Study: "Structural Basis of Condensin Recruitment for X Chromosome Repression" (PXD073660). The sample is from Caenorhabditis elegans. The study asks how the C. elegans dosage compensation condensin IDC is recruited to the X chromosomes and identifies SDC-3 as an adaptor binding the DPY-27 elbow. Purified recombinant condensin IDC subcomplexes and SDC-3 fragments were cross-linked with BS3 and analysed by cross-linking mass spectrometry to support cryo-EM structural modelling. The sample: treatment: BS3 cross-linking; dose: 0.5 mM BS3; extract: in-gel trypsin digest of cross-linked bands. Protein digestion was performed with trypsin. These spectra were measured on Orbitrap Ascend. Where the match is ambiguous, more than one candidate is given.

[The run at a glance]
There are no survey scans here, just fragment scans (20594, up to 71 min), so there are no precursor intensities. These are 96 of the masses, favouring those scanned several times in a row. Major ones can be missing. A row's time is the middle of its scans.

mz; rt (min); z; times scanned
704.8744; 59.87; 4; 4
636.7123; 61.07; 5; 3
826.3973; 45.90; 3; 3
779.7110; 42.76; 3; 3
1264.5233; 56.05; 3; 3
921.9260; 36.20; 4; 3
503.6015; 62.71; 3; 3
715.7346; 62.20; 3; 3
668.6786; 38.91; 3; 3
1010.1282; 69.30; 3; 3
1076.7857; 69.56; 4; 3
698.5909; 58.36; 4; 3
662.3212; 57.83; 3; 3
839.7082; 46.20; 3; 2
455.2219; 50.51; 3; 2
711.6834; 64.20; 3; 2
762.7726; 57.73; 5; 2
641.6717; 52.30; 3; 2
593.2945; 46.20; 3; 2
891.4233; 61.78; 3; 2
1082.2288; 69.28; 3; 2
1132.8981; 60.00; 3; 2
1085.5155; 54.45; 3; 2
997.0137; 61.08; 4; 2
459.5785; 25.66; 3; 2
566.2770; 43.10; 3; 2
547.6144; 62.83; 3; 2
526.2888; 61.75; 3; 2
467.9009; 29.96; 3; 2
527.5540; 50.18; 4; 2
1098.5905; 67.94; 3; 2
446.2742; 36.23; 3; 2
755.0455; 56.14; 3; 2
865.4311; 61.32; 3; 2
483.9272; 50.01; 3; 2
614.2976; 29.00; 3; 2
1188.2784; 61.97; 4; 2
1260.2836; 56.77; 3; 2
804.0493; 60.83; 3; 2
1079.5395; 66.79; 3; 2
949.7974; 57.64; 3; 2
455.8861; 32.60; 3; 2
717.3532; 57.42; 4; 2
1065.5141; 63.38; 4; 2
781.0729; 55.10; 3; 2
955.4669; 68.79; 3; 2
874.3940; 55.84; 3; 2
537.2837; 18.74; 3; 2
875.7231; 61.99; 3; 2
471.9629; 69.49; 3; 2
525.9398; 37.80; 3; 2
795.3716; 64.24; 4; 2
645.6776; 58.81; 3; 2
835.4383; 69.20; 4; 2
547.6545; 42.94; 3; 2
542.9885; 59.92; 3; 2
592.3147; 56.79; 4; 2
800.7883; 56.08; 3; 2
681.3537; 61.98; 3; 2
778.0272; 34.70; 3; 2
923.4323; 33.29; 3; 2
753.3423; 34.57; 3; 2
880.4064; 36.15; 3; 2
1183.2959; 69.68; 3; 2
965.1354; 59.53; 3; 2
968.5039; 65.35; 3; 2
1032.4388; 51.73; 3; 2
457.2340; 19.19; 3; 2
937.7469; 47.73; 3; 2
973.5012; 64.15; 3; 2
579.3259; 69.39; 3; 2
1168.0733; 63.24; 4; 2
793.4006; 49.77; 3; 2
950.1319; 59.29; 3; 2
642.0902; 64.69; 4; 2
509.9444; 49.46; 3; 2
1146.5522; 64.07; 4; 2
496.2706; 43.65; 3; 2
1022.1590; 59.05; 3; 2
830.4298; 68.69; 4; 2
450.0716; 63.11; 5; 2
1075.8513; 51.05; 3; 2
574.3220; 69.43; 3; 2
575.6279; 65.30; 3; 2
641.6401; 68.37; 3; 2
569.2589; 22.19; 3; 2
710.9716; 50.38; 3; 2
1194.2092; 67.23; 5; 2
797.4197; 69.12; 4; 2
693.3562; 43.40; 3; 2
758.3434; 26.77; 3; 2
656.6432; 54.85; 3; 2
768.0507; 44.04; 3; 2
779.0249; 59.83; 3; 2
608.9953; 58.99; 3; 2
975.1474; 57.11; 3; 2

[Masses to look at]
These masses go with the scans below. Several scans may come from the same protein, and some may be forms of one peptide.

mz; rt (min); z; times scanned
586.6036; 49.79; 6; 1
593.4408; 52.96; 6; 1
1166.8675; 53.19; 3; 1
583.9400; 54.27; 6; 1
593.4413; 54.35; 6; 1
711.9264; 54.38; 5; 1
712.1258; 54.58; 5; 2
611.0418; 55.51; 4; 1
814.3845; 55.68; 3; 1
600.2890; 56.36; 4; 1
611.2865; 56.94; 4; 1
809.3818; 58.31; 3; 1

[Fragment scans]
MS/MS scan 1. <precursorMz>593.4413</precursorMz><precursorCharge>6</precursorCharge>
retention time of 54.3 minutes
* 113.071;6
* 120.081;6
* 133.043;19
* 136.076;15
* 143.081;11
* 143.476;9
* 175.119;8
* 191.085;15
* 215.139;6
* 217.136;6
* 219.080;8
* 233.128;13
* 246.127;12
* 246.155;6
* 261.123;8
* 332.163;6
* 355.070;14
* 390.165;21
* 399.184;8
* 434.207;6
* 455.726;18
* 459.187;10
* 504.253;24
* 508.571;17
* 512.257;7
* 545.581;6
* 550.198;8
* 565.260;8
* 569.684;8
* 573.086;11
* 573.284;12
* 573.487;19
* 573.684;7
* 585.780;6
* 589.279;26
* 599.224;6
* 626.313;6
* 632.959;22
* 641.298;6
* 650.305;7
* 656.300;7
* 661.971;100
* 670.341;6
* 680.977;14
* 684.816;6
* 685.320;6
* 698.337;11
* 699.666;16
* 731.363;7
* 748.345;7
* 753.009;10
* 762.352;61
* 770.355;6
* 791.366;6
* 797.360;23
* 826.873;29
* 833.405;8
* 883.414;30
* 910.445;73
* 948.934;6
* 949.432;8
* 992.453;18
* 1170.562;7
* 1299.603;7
Best match: MTDGH[Carbamidomethyl]VVLPYEC[Carbamidomethyl]ISMIEPHREAYEEHEAR
Confidence: 0.35
Alternative assignments: MTD[Carbamidomethyl]GHVVLPYEC[Carbamidomethyl]ISMIEPHREAYEEHEAR (prob. 0.15); [Carbamidomethyl]-MTDGHVVLPYEC[Carbamidomethyl]ISMIEPHREAYEEHEAR (prob. 0.15); M[Carbamidomethyl]TDGHVVLPYEC[Carbamidomethyl]ISMIEPHREAYEEHEAR (prob. 0.05)
Assigned peaks, assuming the first:
* 113.071;6 "none"
* 120.081;6 "none"
* 133.043;19 "immonium C(cam)"
* 136.076;15 "immonium Y"
* 143.081;11 "none"
* 143.476;9 "none"
* 175.119;8 "y1"
* 191.085;15 "int(SM-CO)"
* 215.139;6 "none"
* 217.136;6 "none"
* 219.080;8 "int(SM)"
* 233.128;13 "int(PY-CO)"
* 246.127;12 "none"
* 246.155;6 "y2"
* 261.123;8 "int(PY)"
* 332.163;6 "int(ISM)"
* 355.070;14 "none"
* 390.165;21 "int(PYE)"
* 399.184;8 "b7 2+"
* 434.207;6 "none"
* 455.726;18 "b8 2+"
* 459.187;10 "none"
* 504.253;24 "b9 2+"
* 508.571;17 "y12 3+"
* 512.257;7 "y4"
* 545.581;6 "none"
* 550.198;8 "int(PYEC[Carbamidomethyl])"
* 565.260;8 "none"
* 569.684;8 "none"
* 573.086;11 "none"
* 573.284;12 "none"
* 573.487;19 "none"
* 573.684;7 "none"
* 585.780;6 "b10 2+"
* 589.279;26 "y14 3+"
* 599.224;6 "b5"
* 626.313;6 "none"
* 632.959;22 "y15 3+"
* 641.298;6 "y5"
* 650.305;7 "b11 2+"
* 656.300;7 "none"
* 661.971;100 "y16 3+"
* 670.341;6 "none"
* 680.977;14 "none"
* 684.816;6 "none"
* 685.320;6 "none"
* 698.337;11 "none"
* 699.666;16 "y17 3+"
* 731.363;7 "none"
* 748.345;7 "none"
* 753.009;10 "y18 3+"
* 762.352;61 "y12 2+"
* 770.355;6 "none"
* 791.366;6 "none"
* 797.360;23 "b7"
* 826.873;29 "y13 2+"
* 833.405;8 "none"
* 883.414;30 "y14 2+"
* 910.445;73 "b8"
* 948.934;6 "y15 2+"
* 949.432;8 "y15 2+ M+1"
* 992.453;18 "y16 2+"
* 1170.562;7 "b10"
* 1299.603;7 "b11"

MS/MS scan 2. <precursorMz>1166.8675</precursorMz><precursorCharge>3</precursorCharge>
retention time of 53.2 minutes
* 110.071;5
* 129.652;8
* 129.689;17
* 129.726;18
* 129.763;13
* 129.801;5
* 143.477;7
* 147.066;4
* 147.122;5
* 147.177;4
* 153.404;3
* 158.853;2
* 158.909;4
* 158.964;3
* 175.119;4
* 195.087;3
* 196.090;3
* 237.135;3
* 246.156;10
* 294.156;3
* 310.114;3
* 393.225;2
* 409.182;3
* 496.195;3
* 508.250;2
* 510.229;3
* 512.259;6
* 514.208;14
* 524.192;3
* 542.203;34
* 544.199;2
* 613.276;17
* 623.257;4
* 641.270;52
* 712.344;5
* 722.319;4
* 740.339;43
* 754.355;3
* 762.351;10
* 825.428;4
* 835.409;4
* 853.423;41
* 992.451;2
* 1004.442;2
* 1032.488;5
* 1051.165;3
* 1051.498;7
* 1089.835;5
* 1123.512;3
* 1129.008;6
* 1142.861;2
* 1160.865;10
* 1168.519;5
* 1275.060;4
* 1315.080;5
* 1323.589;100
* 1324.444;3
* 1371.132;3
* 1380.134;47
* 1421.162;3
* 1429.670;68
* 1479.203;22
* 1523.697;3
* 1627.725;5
Best match: MTDGHVVLPYEC[Carbamidomethyl]ISMIEPHREAYEEHEAR
Confidence: 0.90
Assigned peaks:
* 110.071;5 "immonium H"
* 129.652;8 "none"
* 129.689;17 "none"
* 129.726;18 "none"
* 129.763;13 "none"
* 129.801;5 "none"
* 143.477;7 "none"
* 147.066;4 "none"
* 147.122;5 "none"
* 147.177;4 "none"
* 153.404;3 "none"
* 158.853;2 "none"
* 158.909;4 "none"
* 158.964;3 "none"
* 175.119;4 "y1"
* 195.087;3 "int(GH)"
* 196.090;3 "none"
* 237.135;3 "int(HV)"
* 246.156;10 "y2"
* 294.156;3 "int(GHV)"
* 310.114;3 "int(DGH)"
* 393.225;2 "int(GHVV)"
* 409.182;3 "int(DGHV)"
* 496.195;3 "none"
* 508.250;2 "none"
* 510.229;3 "none"
* 512.259;6 "y4"
* 514.208;14 "a5"
* 524.192;3 "b5-H2O"
* 542.203;34 "b5"
* 544.199;2 "none"
* 613.276;17 "a6"
* 623.257;4 "b6-H2O"
* 641.270;52 "b6"
* 712.344;5 "a7"
* 722.319;4 "none"
* 740.339;43 "b7"
* 754.355;3 "none"
* 762.351;10 "y12 2+"
* 825.428;4 "a8"
* 835.409;4 "b8-H2O"
* 853.423;41 "b8"
* 992.451;2 "y16 2+"
* 1004.442;2 "y8"
* 1032.488;5 "none"
* 1051.165;3 "y26 3+"
* 1051.498;7 "y26 3+ M+1"
* 1089.835;5 "none"
* 1123.512;3 "none"
* 1129.008;6 "y18 2+"
* 1142.861;2 "none"
* 1160.865;10 "parent-H2O 3+"
* 1168.519;5 "none"
* 1275.060;4 "y20 2+"
* 1315.080;5 "y21-NH3 2+"
* 1323.589;100 "y21 2+"
* 1324.444;3 "none"
* 1371.132;3 "y22-H2O 2+"
* 1380.134;47 "y22 2+"
* 1421.162;3 "none"
* 1429.670;68 "none"
* 1479.203;22 "y24 2+"
* 1523.697;3 "y12"
* 1627.725;5 "none"

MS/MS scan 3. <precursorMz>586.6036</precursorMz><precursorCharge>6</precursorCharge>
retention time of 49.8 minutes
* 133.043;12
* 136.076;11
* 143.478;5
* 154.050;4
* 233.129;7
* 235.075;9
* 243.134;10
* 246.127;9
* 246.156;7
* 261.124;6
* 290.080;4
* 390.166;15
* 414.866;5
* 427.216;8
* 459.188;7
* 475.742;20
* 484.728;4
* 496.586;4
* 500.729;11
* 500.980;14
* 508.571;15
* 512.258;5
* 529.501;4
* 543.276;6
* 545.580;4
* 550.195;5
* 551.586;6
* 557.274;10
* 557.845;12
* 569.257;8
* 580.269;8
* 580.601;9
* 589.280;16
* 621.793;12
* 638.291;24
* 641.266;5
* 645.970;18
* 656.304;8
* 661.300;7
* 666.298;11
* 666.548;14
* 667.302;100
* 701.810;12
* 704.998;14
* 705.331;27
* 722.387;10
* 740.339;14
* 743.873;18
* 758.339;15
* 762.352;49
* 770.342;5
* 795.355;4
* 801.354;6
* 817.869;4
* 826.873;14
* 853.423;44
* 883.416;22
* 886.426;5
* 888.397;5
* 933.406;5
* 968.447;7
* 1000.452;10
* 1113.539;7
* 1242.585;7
Relative to scan 2, this peptide measures about 16.00 Da heavier. Shared peaks include that scan's b6, b7, b8, y2, y4 and y12 2+. Shifted by that mass, divided by the ion's charge: that scan's y16 2+ to 1000.452.
Best match: MTDGHVVLPYEC[Carbamidomethyl]ISM[Oxidation]IEPHREAYEEHEAR
Confidence: 0.99
Assigned peaks:
* 133.043;12 "immonium C(cam)"
* 136.076;11 "immonium Y"
* 143.478;5 "none"
* 154.050;4 "none"
* 233.129;7 "int(PY-CO)"
* 235.075;9 "int(SM[Oxidation])"
* 243.134;10 "int(IE)"
* 246.127;9 "none"
* 246.156;7 "y2"
* 261.124;6 "int(PY)"
* 290.080;4 "int(EC[Carbamidomethyl])"
* 390.166;15 "int(PYE)"
* 414.866;5 "none"
* 427.216;8 "b8 2+"
* 459.188;7 "none"
* 475.742;20 "b9 2+"
* 484.728;4 "none"
* 496.586;4 "none"
* 500.729;11 "none"
* 500.980;14 "none"
* 508.571;15 "y12 3+"
* 512.258;5 "y4"
* 529.501;4 "none"
* 543.276;6 "none"
* 545.580;4 "none"
* 550.195;5 "int(PYEC[Carbamidomethyl])"
* 551.586;6 "y13 3+"
* 557.274;10 "b10 2+"
* 557.845;12 "none"
* 569.257;8 "none"
* 580.269;8 "none"
* 580.601;9 "none"
* 589.280;16 "y14 3+"
* 621.793;12 "b11 2+"
* 638.291;24 "y15 3+"
* 641.266;5 "b6"
* 645.970;18 "none"
* 656.304;8 "none"
* 661.300;7 "none"
* 666.298;11 "none"
* 666.548;14 "none"
* 667.302;100 "y16 3+"
* 701.810;12 "b12 2+"
* 704.998;14 "y17 3+"
* 705.331;27 "y17 3+ M+1"
* 722.387;10 "none"
* 740.339;14 "b7"
* 743.873;18 "none"
* 758.339;15 "none"
* 762.352;49 "y12 2+"
* 770.342;5 "y6"
* 795.355;4 "none"
* 801.354;6 "y19 3+"
* 817.869;4 "y13-H2O 2+"
* 826.873;14 "y13 2+"
* 853.423;44 "b8"
* 883.416;22 "y14 2+"
* 886.426;5 "none"
* 888.397;5 "none"
* 933.406;5 "y7"
* 968.447;7 "y16-CH4SO 2+"
* 1000.452;10 "y16 2+"
* 1113.539;7 "b10"
* 1242.585;7 "b11"

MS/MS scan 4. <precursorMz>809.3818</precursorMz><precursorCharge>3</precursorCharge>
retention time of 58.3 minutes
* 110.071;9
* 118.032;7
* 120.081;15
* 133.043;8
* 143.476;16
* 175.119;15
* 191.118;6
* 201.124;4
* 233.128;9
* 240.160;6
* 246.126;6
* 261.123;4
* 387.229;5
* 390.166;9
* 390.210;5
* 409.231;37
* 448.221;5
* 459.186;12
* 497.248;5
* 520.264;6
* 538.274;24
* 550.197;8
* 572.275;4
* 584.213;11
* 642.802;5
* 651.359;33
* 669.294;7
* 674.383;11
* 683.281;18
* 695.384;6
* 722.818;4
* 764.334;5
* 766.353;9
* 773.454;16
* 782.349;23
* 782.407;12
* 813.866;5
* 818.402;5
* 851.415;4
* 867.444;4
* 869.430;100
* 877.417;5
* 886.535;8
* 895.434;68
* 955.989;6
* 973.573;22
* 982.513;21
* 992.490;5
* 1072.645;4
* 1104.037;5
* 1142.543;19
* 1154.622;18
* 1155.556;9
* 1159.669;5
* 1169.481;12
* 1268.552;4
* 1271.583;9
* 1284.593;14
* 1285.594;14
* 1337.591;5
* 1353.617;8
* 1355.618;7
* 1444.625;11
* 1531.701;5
Best match: [Delta:H(2)C(2)]-M[Oxidation]TDGHVVLPYEC[Carbamidomethyl]ISMIEPHR
Confidence: 0.30
Assigned peaks:
* 110.071;9 "immonium H"
* 118.032;7 "none"
* 120.081;15 "none"
* 133.043;8 "immonium C(cam)"
* 143.476;16 "none"
* 175.119;15 "y1"
* 191.118;6 "none"
* 201.124;4 "int(IS)"
* 233.128;9 "int(PY-CO)"
* 240.160;6 "none"
* 246.126;6 "none"
* 261.123;4 "int(PY)"
* 387.229;5 "none"
* 390.166;9 "int(PYE)"
* 390.210;5 "none"
* 409.231;37 "y3"
* 448.221;5 "b8 2+"
* 459.186;12 "none"
* 497.248;5 "none"
* 520.264;6 "y4-H2O"
* 538.274;24 "y4"
* 550.197;8 "int(PYEC[Carbamidomethyl])"
* 572.275;4 "none"
* 584.213;11 "b5"
* 642.802;5 "b11 2+"
* 651.359;33 "y5"
* 669.294;7 "none"
* 674.383;11 "none"
* 683.281;18 "b6"
* 695.384;6 "none"
* 722.818;4 "b12 2+"
* 764.334;5 "b7-H2O"
* 766.353;9 "y12 2+"
* 773.454;16 "none"
* 782.349;23 "b7"
* 782.407;12 "none"
* 813.866;5 "b14-H2O 2+"
* 818.402;5 "none"
* 851.415;4 "y7-H2O"
* 867.444;4 "a8"
* 869.430;100 "y7"
* 877.417;5 "b8-H2O"
* 886.535;8 "none"
* 895.434;68 "b8"
* 955.989;6 "none"
* 973.573;22 "none"
* 982.513;21 "y8"
* 992.490;5 "b9"
* 1072.645;4 "none"
* 1104.037;5 "none"
* 1142.543;19 "y9"
* 1154.622;18 "none"
* 1155.556;9 "b10"
* 1159.669;5 "none"
* 1169.481;12 "none"
* 1268.552;4 "none"
* 1271.583;9 "y10"
* 1284.593;14 "b11"
* 1285.594;14 "b11 M+1"
* 1337.591;5 "none"
* 1353.617;8 "none"
* 1355.618;7 "none"
* 1444.625;11 "b12"
* 1531.701;5 "y12"

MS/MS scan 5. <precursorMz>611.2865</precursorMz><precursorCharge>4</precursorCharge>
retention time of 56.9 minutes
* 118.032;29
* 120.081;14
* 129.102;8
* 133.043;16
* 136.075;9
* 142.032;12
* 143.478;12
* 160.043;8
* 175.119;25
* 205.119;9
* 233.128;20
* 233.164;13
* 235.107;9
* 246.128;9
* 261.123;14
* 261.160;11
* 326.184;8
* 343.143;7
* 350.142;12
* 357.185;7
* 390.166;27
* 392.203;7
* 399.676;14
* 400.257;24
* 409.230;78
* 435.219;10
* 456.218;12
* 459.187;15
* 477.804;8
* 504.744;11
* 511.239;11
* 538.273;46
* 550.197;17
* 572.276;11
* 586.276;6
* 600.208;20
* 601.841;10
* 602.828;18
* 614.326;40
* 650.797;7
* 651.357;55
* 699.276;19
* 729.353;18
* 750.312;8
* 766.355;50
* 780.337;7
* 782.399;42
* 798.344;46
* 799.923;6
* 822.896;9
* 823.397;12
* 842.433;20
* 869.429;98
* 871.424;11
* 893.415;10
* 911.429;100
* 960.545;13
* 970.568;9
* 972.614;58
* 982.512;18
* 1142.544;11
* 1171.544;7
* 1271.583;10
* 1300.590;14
Best match: [Acetyl]-M[Oxidation]TDGHVVLPYEC[Carbamidomethyl]ISMIEPHR
Confidence: 0.30
Assigned peaks:
* 118.032;29 "none"
* 120.081;14 "none"
* 129.102;8 "none"
* 133.043;16 "immonium C(cam)"
* 136.075;9 "immonium Y"
* 142.032;12 "none"
* 143.478;12 "none"
* 160.043;8 "none"
* 175.119;25 "y1"
* 205.119;9 "y3 2+"
* 233.128;20 "int(PY-CO)"
* 233.164;13 "none"
* 235.107;9 "none"
* 246.128;9 "none"
* 261.123;14 "int(PY)"
* 261.160;11 "none"
* 326.184;8 "y5 2+"
* 343.143;7 "none"
* 350.142;12 "b6 2+"
* 357.185;7 "none"
* 390.166;27 "int(PYE)"
* 392.203;7 "y3-NH3"
* 399.676;14 "b7 2+"
* 400.257;24 "none"
* 409.230;78 "y3"
* 435.219;10 "y7 2+"
* 456.218;12 "b8 2+"
* 459.187;15 "none"
* 477.804;8 "none"
* 504.744;11 "b9 2+"
* 511.239;11 "y12 3+"
* 538.273;46 "y4"
* 550.197;17 "int(PYEC[Carbamidomethyl])"
* 572.276;11 "none"
* 586.276;6 "b10 2+"
* 600.208;20 "b5"
* 601.841;10 "none"
* 602.828;18 "none"
* 614.326;40 "none"
* 650.797;7 "b11 2+"
* 651.357;55 "y5"
* 699.276;19 "b6"
* 729.353;18 "none"
* 750.312;8 "int(PYEC[Carbamidomethyl]IS)"
* 766.355;50 "y12 2+"
* 780.337;7 "b7-H2O"
* 782.399;42 "y6"
* 798.344;46 "b7"
* 799.923;6 "none"
* 822.896;9 "y13 2+"
* 823.397;12 "y13 2+ M+1"
* 842.433;20 "none"
* 869.429;98 "y7"
* 871.424;11 "none"
* 893.415;10 "b8-H2O"
* 911.429;100 "b8"
* 960.545;13 "none"
* 970.568;9 "none"
* 972.614;58 "none"
* 982.512;18 "y8"
* 1142.544;11 "y9"
* 1171.544;7 "b10"
* 1271.583;10 "y10"
* 1300.590;14 "b11"

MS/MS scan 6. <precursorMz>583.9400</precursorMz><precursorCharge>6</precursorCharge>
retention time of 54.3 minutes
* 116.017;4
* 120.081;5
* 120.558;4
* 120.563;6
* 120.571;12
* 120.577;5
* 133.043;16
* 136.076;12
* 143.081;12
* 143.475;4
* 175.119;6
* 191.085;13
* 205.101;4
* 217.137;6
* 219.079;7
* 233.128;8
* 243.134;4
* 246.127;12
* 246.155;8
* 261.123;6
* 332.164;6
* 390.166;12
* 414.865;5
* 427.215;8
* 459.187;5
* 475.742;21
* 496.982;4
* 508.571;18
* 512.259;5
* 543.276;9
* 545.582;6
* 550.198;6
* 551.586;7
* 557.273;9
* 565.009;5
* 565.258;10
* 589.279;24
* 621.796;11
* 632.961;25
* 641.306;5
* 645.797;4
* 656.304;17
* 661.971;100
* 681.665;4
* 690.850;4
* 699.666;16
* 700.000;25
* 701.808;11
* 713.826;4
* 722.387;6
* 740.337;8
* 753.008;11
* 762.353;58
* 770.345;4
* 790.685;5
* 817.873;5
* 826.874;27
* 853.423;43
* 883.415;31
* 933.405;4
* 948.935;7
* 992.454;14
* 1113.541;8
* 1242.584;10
The same neutral mass as scan 2, in a different charge state. Recurring here: scan 2's b7, b8, y1, y2, y4, y12 2+ and y16 2+.
Best match: MTDGHVVLPYEC[Carbamidomethyl]ISMIEPHREAYEEHEAR
Confidence: 0.99
Assigned peaks:
* 116.017;4 "none"
* 120.081;5 "none"
* 120.558;4 "none"
* 120.563;6 "none"
* 120.571;12 "none"
* 120.577;5 "none"
* 133.043;16 "immonium C(cam)"
* 136.076;12 "immonium Y"
* 143.081;12 "none"
* 143.475;4 "none"
* 175.119;6 "y1"
* 191.085;13 "int(SM-CO)"
* 205.101;4 "a2"
* 217.137;6 "none"
* 219.079;7 "int(SM)"
* 233.128;8 "int(PY-CO)"
* 243.134;4 "int(IE)"
* 246.127;12 "none"
* 246.155;8 "y2"
* 261.123;6 "int(PY)"
* 332.164;6 "int(ISM)"
* 390.166;12 "int(PYE)"
* 414.865;5 "none"
* 427.215;8 "b8 2+"
* 459.187;5 "none"
* 475.742;21 "b9 2+"
* 496.982;4 "none"
* 508.571;18 "y12 3+"
* 512.259;5 "y4"
* 543.276;9 "none"
* 545.582;6 "none"
* 550.198;6 "int(PYEC[Carbamidomethyl])"
* 551.586;7 "y13 3+"
* 557.273;9 "b10 2+"
* 565.009;5 "none"
* 565.258;10 "none"
* 589.279;24 "y14 3+"
* 621.796;11 "b11 2+"
* 632.961;25 "y15 3+"
* 641.306;5 "y5"
* 645.797;4 "none"
* 656.304;17 "none"
* 661.971;100 "y16 3+"
* 681.665;4 "none"
* 690.850;4 "none"
* 699.666;16 "y17 3+"
* 700.000;25 "y17 3+ M+1"
* 701.808;11 "b12 2+"
* 713.826;4 "y11 2+"
* 722.387;6 "none"
* 740.337;8 "b7"
* 753.008;11 "y18 3+"
* 762.353;58 "y12 2+"
* 770.345;4 "y6"
* 790.685;5 "none"
* 817.873;5 "y13-H2O 2+"
* 826.874;27 "y13 2+"
* 853.423;43 "b8"
* 883.415;31 "y14 2+"
* 933.405;4 "y7"
* 948.935;7 "y15 2+"
* 992.454;14 "y16 2+"
* 1113.541;8 "b10"
* 1242.584;10 "b11"

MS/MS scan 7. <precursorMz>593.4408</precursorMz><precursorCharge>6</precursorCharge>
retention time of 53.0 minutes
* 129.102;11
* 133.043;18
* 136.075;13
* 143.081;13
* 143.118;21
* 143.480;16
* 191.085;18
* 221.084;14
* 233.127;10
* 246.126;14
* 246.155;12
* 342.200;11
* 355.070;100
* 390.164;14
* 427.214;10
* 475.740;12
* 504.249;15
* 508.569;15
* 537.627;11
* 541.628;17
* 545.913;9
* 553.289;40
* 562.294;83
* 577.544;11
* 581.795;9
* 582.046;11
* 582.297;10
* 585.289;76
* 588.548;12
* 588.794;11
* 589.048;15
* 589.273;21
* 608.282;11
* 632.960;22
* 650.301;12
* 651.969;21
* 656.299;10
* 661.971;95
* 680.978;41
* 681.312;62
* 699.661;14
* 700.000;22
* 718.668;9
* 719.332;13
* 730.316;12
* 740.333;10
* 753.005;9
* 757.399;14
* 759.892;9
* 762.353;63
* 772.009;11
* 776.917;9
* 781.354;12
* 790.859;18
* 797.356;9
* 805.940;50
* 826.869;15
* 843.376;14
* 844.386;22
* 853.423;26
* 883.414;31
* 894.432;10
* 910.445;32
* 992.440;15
Best match: MTDGH[Carbamidomethyl]VVLPYEC[Carbamidomethyl]ISMIEPHREAYEEHEAR
Confidence: 0.15
Alternative assignments: MTDGHVVLPYE[Carbamidomethyl]C[Carbamidomethyl]ISMIEPHREAYEEHEAR (prob. 0.10); MTD[Carbamidomethyl]GHVVLPYEC[Carbamidomethyl]ISMIEPHREAYEEHEAR (prob. 0.05)
Assigned peaks, assuming the first:
* 129.102;11 "none"
* 133.043;18 "immonium C(cam)"
* 136.075;13 "immonium Y"
* 143.081;13 "none"
* 143.118;21 "none"
* 143.480;16 "none"
* 191.085;18 "none"
* 221.084;14 "none"
* 233.127;10 "none"
* 246.126;14 "none"
* 246.155;12 "y2"
* 342.200;11 "none"
* 355.070;100 "none"
* 390.164;14 "int(PYE)"
* 427.214;10 "none"
* 475.740;12 "none"
* 504.249;15 "b9 2+"
* 508.569;15 "y12 3+"
* 537.627;11 "none"
* 541.628;17 "none"
* 545.913;9 "none"
* 553.289;40 "none"
* 562.294;83 "none"
* 577.544;11 "none"
* 581.795;9 "none"
* 582.046;11 "none"
* 582.297;10 "none"
* 585.289;76 "none"
* 588.548;12 "none"
* 588.794;11 "none"
* 589.048;15 "none"
* 589.273;21 "y14 3+"
* 608.282;11 "none"
* 632.960;22 "y15 3+"
* 650.301;12 "b11 2+"
* 651.969;21 "none"
* 656.299;10 "none"
* 661.971;95 "y16 3+"
* 680.978;41 "none"
* 681.312;62 "none"
* 699.661;14 "y17 3+"
* 700.000;22 "y17 3+ M+1"
* 718.668;9 "none"
* 719.332;13 "none"
* 730.316;12 "b12 2+"
* 740.333;10 "none"
* 753.005;9 "y18 3+"
* 757.399;14 "none"
* 759.892;9 "none"
* 762.353;63 "y12 2+"
* 772.009;11 "none"
* 776.917;9 "none"
* 781.354;12 "none"
* 790.859;18 "none"
* 797.356;9 "b7"
* 805.940;50 "none"
* 826.869;15 "y13 2+"
* 843.376;14 "none"
* 844.386;22 "none"
* 853.423;26 "none"
* 883.414;31 "y14 2+"
* 894.432;10 "none"
* 910.445;32 "b8"
* 992.440;15 "y16 2+"

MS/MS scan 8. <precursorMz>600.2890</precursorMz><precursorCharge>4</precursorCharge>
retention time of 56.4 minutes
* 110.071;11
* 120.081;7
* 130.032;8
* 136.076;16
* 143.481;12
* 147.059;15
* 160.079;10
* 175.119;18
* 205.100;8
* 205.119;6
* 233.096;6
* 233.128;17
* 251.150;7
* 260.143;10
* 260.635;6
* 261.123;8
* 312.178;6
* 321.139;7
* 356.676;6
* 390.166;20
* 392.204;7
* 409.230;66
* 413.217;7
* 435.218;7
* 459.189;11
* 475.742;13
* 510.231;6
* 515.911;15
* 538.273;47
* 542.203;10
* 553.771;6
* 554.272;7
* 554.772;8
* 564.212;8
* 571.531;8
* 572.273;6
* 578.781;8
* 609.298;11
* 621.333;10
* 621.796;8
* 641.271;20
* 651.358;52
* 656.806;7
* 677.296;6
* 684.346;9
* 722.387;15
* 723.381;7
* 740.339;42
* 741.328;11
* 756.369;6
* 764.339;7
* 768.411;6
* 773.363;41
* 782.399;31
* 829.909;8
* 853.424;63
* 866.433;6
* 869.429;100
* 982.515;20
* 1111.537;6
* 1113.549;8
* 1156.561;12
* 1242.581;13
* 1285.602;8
Relative to scan 2, this peptide measures about 1100.45 Da lighter. The peaks in common include that scan's b5, b6, b7, b8 and y1. Moved by the same mass, divided by the ion's charge: scan 2's y18 2+ to 578.781 (y9 2+ here), y21 2+ to 773.363 (y12 2+ here), y22 2+ to 829.909 (y13 2+ here), y26 3+ to 684.346 (y17 3+ here).
Best match: MTDGHVVLPYEC[Propionamide]ISMIEPHR
Confidence: 0.90
Assigned peaks:
* 110.071;11 "immonium H"
* 120.081;7 "none"
* 130.032;8 "none"
* 136.076;16 "immonium Y"
* 143.481;12 "none"
* 147.059;15 "none"
* 160.079;10 "none"
* 175.119;18 "y1"
* 205.100;8 "a2"
* 205.119;6 "y3 2+"
* 233.096;6 "b2"
* 233.128;17 "int(PY-CO)"
* 251.150;7 "none"
* 260.143;10 "none"
* 260.635;6 "y4-H2O 2+"
* 261.123;8 "int(PY)"
* 312.178;6 "y2"
* 321.139;7 "b6 2+"
* 356.676;6 "none"
* 390.166;20 "int(PYE)"
* 392.204;7 "y3-NH3"
* 409.230;66 "y3"
* 413.217;7 "none"
* 435.218;7 "y7 2+"
* 459.189;11 "none"
* 475.742;13 "b9 2+"
* 510.231;6 "none"
* 515.911;15 "y12 3+"
* 538.273;47 "y4"
* 542.203;10 "b5"
* 553.771;6 "none"
* 554.272;7 "none"
* 554.772;8 "none"
* 564.212;8 "int(PYEC[Propionamide])"
* 571.531;8 "none"
* 572.273;6 "none"
* 578.781;8 "y9 2+"
* 609.298;11 "none"
* 621.333;10 "none"
* 621.796;8 "b11 2+"
* 641.271;20 "b6"
* 651.358;52 "y5"
* 656.806;7 "none"
* 677.296;6 "int(PYEC[Propionamide]I)"
* 684.346;9 "y17 3+"
* 722.387;15 "none"
* 723.381;7 "none"
* 740.339;42 "b7"
* 741.328;11 "none"
* 756.369;6 "y19 3+"
* 764.339;7 "none"
* 768.411;6 "none"
* 773.363;41 "y12 2+"
* 782.399;31 "y6"
* 829.909;8 "y13 2+"
* 853.424;63 "b8"
* 866.433;6 "none"
* 869.429;100 "y7"
* 982.515;20 "y8"
* 1111.537;6 "none"
* 1113.549;8 "b10"
* 1156.561;12 "y9"
* 1242.581;13 "b11"
* 1285.602;8 "y10"

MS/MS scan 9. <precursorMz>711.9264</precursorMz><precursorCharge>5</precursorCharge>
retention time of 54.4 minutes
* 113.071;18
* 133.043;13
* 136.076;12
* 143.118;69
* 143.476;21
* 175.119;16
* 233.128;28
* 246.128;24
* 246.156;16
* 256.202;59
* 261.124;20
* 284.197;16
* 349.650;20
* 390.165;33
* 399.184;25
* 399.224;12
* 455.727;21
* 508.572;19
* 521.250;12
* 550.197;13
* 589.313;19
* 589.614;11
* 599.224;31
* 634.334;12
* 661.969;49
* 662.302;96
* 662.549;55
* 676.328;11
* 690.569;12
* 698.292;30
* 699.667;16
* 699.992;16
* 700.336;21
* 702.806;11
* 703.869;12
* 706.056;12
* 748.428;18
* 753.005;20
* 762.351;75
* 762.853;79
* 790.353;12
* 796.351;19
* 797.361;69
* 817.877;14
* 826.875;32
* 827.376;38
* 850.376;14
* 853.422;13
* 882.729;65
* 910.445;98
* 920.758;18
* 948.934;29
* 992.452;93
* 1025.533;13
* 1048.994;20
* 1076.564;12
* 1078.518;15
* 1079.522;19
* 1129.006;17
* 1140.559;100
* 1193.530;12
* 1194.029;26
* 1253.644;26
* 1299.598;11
Best match: MTDGH[Carbamidomethyl]VVLPYEC[Carbamidomethyl]ISMIEPHREAYEEHEAR
Confidence: 0.45
Alternative assignments: MTD[Carbamidomethyl]GHVVLPYEC[Carbamidomethyl]ISMIEPHREAYEEHEAR (prob. 0.20); M[Carbamidomethyl]TDGHVVLPYEC[Carbamidomethyl]ISMIEPHREAYEEHEAR (prob. 0.05)
Assigned peaks, assuming the first:
* 113.071;18 "none"
* 133.043;13 "immonium C(cam)"
* 136.076;12 "immonium Y"
* 143.118;69 "none"
* 143.476;21 "none"
* 175.119;16 "y1"
* 233.128;28 "int(PY-CO)"
* 246.128;24 "none"
* 246.156;16 "y2"
* 256.202;59 "none"
* 261.124;20 "int(PY)"
* 284.197;16 "none"
* 349.650;20 "b6 2+"
* 390.165;33 "int(PYE)"
* 399.184;25 "b7 2+"
* 399.224;12 "none"
* 455.727;21 "b8 2+"
* 508.572;19 "y12 3+"
* 521.250;12 "none"
* 550.197;13 "int(PYEC[Carbamidomethyl])"
* 589.313;19 "none"
* 589.614;11 "none"
* 599.224;31 "b5"
* 634.334;12 "none"
* 661.969;49 "y16 3+"
* 662.302;96 "y16 3+ M+1"
* 662.549;55 "none"
* 676.328;11 "none"
* 690.569;12 "none"
* 698.292;30 "b6"
* 699.667;16 "y17 3+"
* 699.992;16 "none"
* 700.336;21 "none"
* 702.806;11 "none"
* 703.869;12 "none"
* 706.056;12 "none"
* 748.428;18 "none"
* 753.005;20 "y18 3+"
* 762.351;75 "y12 2+"
* 762.853;79 "y12 2+ M+1"
* 790.353;12 "none"
* 796.351;19 "none"
* 797.361;69 "b7"
* 817.877;14 "none"
* 826.875;32 "y13 2+"
* 827.376;38 "y13 2+ M+1"
* 850.376;14 "y20 3+"
* 853.422;13 "none"
* 882.729;65 "y21 3+"
* 910.445;98 "b8"
* 920.758;18 "none"
* 948.934;29 "y15 2+"
* 992.452;93 "y16 2+"
* 1025.533;13 "none"
* 1048.994;20 "y17 2+"
* 1076.564;12 "none"
* 1078.518;15 "none"
* 1079.522;19 "none"
* 1129.006;17 "y18 2+"
* 1140.559;100 "none"
* 1193.530;12 "y19 2+"
* 1194.029;26 "y19 2+ M+1"
* 1253.644;26 "none"
* 1299.598;11 "b11"

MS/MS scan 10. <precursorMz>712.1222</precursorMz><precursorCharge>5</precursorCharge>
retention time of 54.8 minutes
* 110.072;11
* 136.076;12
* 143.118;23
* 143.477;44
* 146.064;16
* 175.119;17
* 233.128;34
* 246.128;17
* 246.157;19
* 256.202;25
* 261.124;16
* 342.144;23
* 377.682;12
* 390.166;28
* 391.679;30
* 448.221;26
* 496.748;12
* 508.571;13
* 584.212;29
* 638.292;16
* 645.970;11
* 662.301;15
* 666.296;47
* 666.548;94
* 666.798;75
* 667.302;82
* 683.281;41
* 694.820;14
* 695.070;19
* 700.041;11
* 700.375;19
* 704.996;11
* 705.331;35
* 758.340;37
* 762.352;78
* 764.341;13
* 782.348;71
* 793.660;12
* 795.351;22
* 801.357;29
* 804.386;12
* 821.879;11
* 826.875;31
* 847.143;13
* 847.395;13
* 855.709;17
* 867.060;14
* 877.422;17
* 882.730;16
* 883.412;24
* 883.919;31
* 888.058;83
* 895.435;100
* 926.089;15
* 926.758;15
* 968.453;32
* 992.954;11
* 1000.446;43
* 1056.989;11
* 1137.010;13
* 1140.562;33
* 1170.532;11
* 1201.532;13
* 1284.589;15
Best match: [Acetyl]-MTDGHVVLPYEC[Carbamidomethyl]ISM[Oxidation]IEPHREAYEEHEAR
Confidence: 0.30
Assigned peaks:
* 110.072;11 "immonium H"
* 136.076;12 "immonium Y"
* 143.118;23 "none"
* 143.477;44 "none"
* 146.064;16 "a1"
* 175.119;17 "y1"
* 233.128;34 "int(PY-CO)"
* 246.128;17 "none"
* 246.157;19 "y2"
* 256.202;25 "none"
* 261.124;16 "int(PY)"
* 342.144;23 "b6 2+"
* 377.682;12 "none"
* 390.166;28 "int(PYE)"
* 391.679;30 "b7 2+"
* 448.221;26 "b8 2+"
* 496.748;12 "b9 2+"
* 508.571;13 "y12 3+"
* 584.212;29 "b5"
* 638.292;16 "y15 3+"
* 645.970;11 "none"
* 662.301;15 "none"
* 666.296;47 "none"
* 666.548;94 "none"
* 666.798;75 "none"
* 667.302;82 "y16 3+"
* 683.281;41 "b6"
* 694.820;14 "none"
* 695.070;19 "none"
* 700.041;11 "none"
* 700.375;19 "none"
* 704.996;11 "y17 3+"
* 705.331;35 "none"
* 758.340;37 "y18 3+"
* 762.352;78 "y12 2+"
* 764.341;13 "b7-H2O"
* 782.348;71 "b7"
* 793.660;12 "none"
* 795.351;22 "none"
* 801.357;29 "y19 3+"
* 804.386;12 "none"
* 821.879;11 "none"
* 826.875;31 "y13 2+"
* 847.143;13 "none"
* 847.395;13 "none"
* 855.709;17 "y20 3+"
* 867.060;14 "none"
* 877.422;17 "b8-H2O"
* 882.730;16 "none"
* 883.412;24 "y14 2+"
* 883.919;31 "y14 2+ M+1"
* 888.058;83 "y21 3+"
* 895.435;100 "b8"
* 926.089;15 "none"
* 926.758;15 "none"
* 968.453;32 "y16-CH4SO 2+"
* 992.954;11 "none"
* 1000.446;43 "y16 2+"
* 1056.989;11 "y17 2+"
* 1137.010;13 "y18 2+"
* 1140.562;33 "none"
* 1170.532;11 "none"
* 1201.532;13 "y19 2+"
* 1284.589;15 "b11"

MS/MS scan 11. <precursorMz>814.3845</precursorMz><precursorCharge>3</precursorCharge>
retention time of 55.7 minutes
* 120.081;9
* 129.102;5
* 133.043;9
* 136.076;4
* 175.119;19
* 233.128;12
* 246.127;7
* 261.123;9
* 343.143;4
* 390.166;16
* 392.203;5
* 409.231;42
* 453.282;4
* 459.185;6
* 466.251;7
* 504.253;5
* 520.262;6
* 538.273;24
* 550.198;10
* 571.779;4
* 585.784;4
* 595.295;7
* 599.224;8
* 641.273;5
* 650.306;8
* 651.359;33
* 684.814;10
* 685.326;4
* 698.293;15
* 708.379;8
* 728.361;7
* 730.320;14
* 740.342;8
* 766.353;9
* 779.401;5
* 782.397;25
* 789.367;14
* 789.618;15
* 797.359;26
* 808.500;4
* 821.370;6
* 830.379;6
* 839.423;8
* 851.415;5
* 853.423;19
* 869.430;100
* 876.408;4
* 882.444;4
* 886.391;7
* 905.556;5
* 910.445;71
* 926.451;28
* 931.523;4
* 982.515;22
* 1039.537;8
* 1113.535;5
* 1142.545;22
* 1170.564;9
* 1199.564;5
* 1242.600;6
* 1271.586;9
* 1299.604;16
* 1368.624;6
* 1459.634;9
Best match: MTDGH[Carbamidomethyl]VVLPYEC[Carbamidomethyl]ISMIEPHR
Confidence: 0.40
Alternative assignments: MTD[Carbamidomethyl]GHVVLPYEC[Carbamidomethyl]ISMIEPHR (prob. 0.15); [Carbamidomethyl]-MTDGHVVLPYEC[Carbamidomethyl]ISMIEPHR (prob. 0.10); M[Carbamidomethyl]TDGHVVLPYEC[Carbamidomethyl]ISMIEPHR (prob. 0.05)
Assigned peaks, assuming the first:
* 120.081;9 "none"
* 129.102;5 "none"
* 133.043;9 "immonium C(cam)"
* 136.076;4 "immonium Y"
* 175.119;19 "y1"
* 233.128;12 "int(PY-CO)"
* 246.127;7 "none"
* 261.123;9 "int(PY)"
* 343.143;4 "none"
* 390.166;16 "int(PYE)"
* 392.203;5 "y3-NH3"
* 409.231;42 "y3"
* 453.282;4 "none"
* 459.185;6 "none"
* 466.251;7 "none"
* 504.253;5 "b9 2+"
* 520.262;6 "y4-H2O"
* 538.273;24 "y4"
* 550.198;10 "int(PYEC[Carbamidomethyl])"
* 571.779;4 "y9 2+"
* 585.784;4 "b10 2+"
* 595.295;7 "none"
* 599.224;8 "b5"
* 641.273;5 "none"
* 650.306;8 "b11 2+"
* 651.359;33 "y5"
* 684.814;10 "none"
* 685.326;4 "none"
* 698.293;15 "b6"
* 708.379;8 "none"
* 728.361;7 "none"
* 730.320;14 "b12 2+"
* 740.342;8 "none"
* 766.353;9 "y12 2+"
* 779.401;5 "none"
* 782.397;25 "y6"
* 789.367;14 "none"
* 789.618;15 "none"
* 797.359;26 "b7"
* 808.500;4 "none"
* 821.370;6 "b14-H2O 2+"
* 830.379;6 "b14 2+"
* 839.423;8 "none"
* 851.415;5 "y7-H2O"
* 853.423;19 "none"
* 869.430;100 "y7"
* 876.408;4 "none"
* 882.444;4 "a8"
* 886.391;7 "none"
* 905.556;5 "none"
* 910.445;71 "b8"
* 926.451;28 "none"
* 931.523;4 "none"
* 982.515;22 "y8"
* 1039.537;8 "none"
* 1113.535;5 "none"
* 1142.545;22 "y9"
* 1170.564;9 "b10"
* 1199.564;5 "none"
* 1242.600;6 "none"
* 1271.586;9 "y10"
* 1299.604;16 "b11"
* 1368.624;6 "none"
* 1459.634;9 "b12"

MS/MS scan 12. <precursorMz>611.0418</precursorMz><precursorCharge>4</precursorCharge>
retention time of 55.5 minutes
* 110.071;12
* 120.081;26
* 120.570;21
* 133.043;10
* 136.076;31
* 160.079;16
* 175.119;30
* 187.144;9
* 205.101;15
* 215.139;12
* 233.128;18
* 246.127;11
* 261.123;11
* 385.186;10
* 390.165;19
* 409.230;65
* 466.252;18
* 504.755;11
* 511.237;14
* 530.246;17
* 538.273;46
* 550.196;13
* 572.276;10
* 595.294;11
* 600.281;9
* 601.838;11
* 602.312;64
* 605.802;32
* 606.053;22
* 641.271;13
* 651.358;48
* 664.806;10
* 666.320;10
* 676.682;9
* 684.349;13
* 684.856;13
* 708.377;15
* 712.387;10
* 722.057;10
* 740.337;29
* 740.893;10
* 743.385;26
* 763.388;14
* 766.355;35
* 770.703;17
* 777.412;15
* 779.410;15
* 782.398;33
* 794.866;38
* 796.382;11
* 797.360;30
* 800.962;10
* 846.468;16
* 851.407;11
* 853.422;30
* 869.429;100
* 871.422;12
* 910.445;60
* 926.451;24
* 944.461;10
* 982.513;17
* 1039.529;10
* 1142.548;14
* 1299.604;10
Against scan 8, the neutral mass is about 43.01 Da heavier. Shared peaks include that scan's b8, y1, y3, y4, y5, y6, y7 and y8. Shifted by that mass, divided by the ion's charge: that scan's y12 2+ to 794.866, y12 3+ to 530.246, y13 2+ to 851.407, y19 3+ to 770.703.
Best match: MTDGHVVLPYE[Carbamidomethyl]C[Carbamidomethyl]ISMIEPHR
Confidence: 0.90
Assigned peaks:
* 110.071;12 "immonium H"
* 120.081;26 "none"
* 120.570;21 "none"
* 133.043;10 "immonium C(cam)"
* 136.076;31 "immonium Y"
* 160.079;16 "none"
* 175.119;30 "y1"
* 187.144;9 "none"
* 205.101;15 "a2"
* 215.139;12 "none"
* 233.128;18 "int(PY-CO)"
* 246.127;11 "none"
* 261.123;11 "int(PY)"
* 385.186;10 "none"
* 390.165;19 "none"
* 409.230;65 "y3"
* 466.252;18 "none"
* 504.755;11 "none"
* 511.237;14 "none"
* 530.246;17 "y12 3+"
* 538.273;46 "y4"
* 550.196;13 "none"
* 572.276;10 "none"
* 595.294;11 "none"
* 600.281;9 "none"
* 601.838;11 "none"
* 602.312;64 "none"
* 605.802;32 "none"
* 606.053;22 "none"
* 641.271;13 "b6"
* 651.358;48 "y5"
* 664.806;10 "y10 2+"
* 666.320;10 "none"
* 676.682;9 "none"
* 684.349;13 "none"
* 684.856;13 "none"
* 708.377;15 "none"
* 712.387;10 "none"
* 722.057;10 "none"
* 740.337;29 "b7"
* 740.893;10 "none"
* 743.385;26 "none"
* 763.388;14 "none"
* 766.355;35 "none"
* 770.703;17 "y19 3+"
* 777.412;15 "none"
* 779.410;15 "none"
* 782.398;33 "y6"
* 794.866;38 "y12 2+"
* 796.382;11 "none"
* 797.360;30 "none"
* 800.962;10 "none"
* 846.468;16 "none"
* 851.407;11 "y13 2+"
* 853.422;30 "b8"
* 869.429;100 "y7"
* 871.422;12 "none"
* 910.445;60 "none"
* 926.451;24 "none"
* 944.461;10 "none"
* 982.513;17 "y8"
* 1039.529;10 "none"
* 1142.548;14 "y9"
* 1299.604;10 "b11"

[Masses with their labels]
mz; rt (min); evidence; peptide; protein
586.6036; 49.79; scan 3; MTDGHVVLPYEC[Carbamidomethyl]ISM[Oxidation]IEPHREAYEEHEAR; dpy-27
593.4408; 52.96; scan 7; MTDGH[Carbamidomethyl]VVLPYEC[Carbamidomethyl]ISMIEPHREAYEEHEAR (only a guess); dpy-27, if the peptide is right
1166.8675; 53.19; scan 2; MTDGHVVLPYEC[Carbamidomethyl]ISMIEPHREAYEEHEAR; dpy-27
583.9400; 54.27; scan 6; MTDGHVVLPYEC[Carbamidomethyl]ISMIEPHREAYEEHEAR; dpy-27
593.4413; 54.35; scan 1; MTDGH[Carbamidomethyl]VVLPYEC[Carbamidomethyl]ISMIEPHREAYEEHEAR (only a guess); dpy-27, if the peptide is right
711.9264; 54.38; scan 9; MTDGH[Carbamidomethyl]VVLPYEC[Carbamidomethyl]ISMIEPHREAYEEHEAR (only a guess); dpy-27, if the peptide is right
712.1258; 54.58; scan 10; [Acetyl]-MTDGHVVLPYEC[Carbamidomethyl]ISM[Oxidation]IEPHREAYEEHEAR (only a guess); dpy-27, if the peptide is right
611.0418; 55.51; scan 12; MTDGHVVLPYE[Carbamidomethyl]C[Carbamidomethyl]ISMIEPHR; dpy-27
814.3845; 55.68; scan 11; MTDGH[Carbamidomethyl]VVLPYEC[Carbamidomethyl]ISMIEPHR (only a guess); dpy-27, if the peptide is right
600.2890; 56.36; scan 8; MTDGHVVLPYEC[Propionamide]ISMIEPHR; dpy-27
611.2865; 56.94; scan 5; [Acetyl]-M[Oxidation]TDGHVVLPYEC[Carbamidomethyl]ISMIEPHR (only a guess); dpy-27, if the peptide is right
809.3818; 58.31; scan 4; [Delta:H(2)C(2)]-M[Oxidation]TDGHVVLPYEC[Carbamidomethyl]ISMIEPHR (only a guess); dpy-27, if the peptide is right

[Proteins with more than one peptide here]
- Scans 2, 3, 6, 8 and 12: 2 peptides of Chromosome condensation protein dpy-27 (dpy-27, P48996). These scans cover residues 1083-1111 of its 1469 residues. Scans 1, 4, 5, 7, 9, 10 and 11 may belong here too.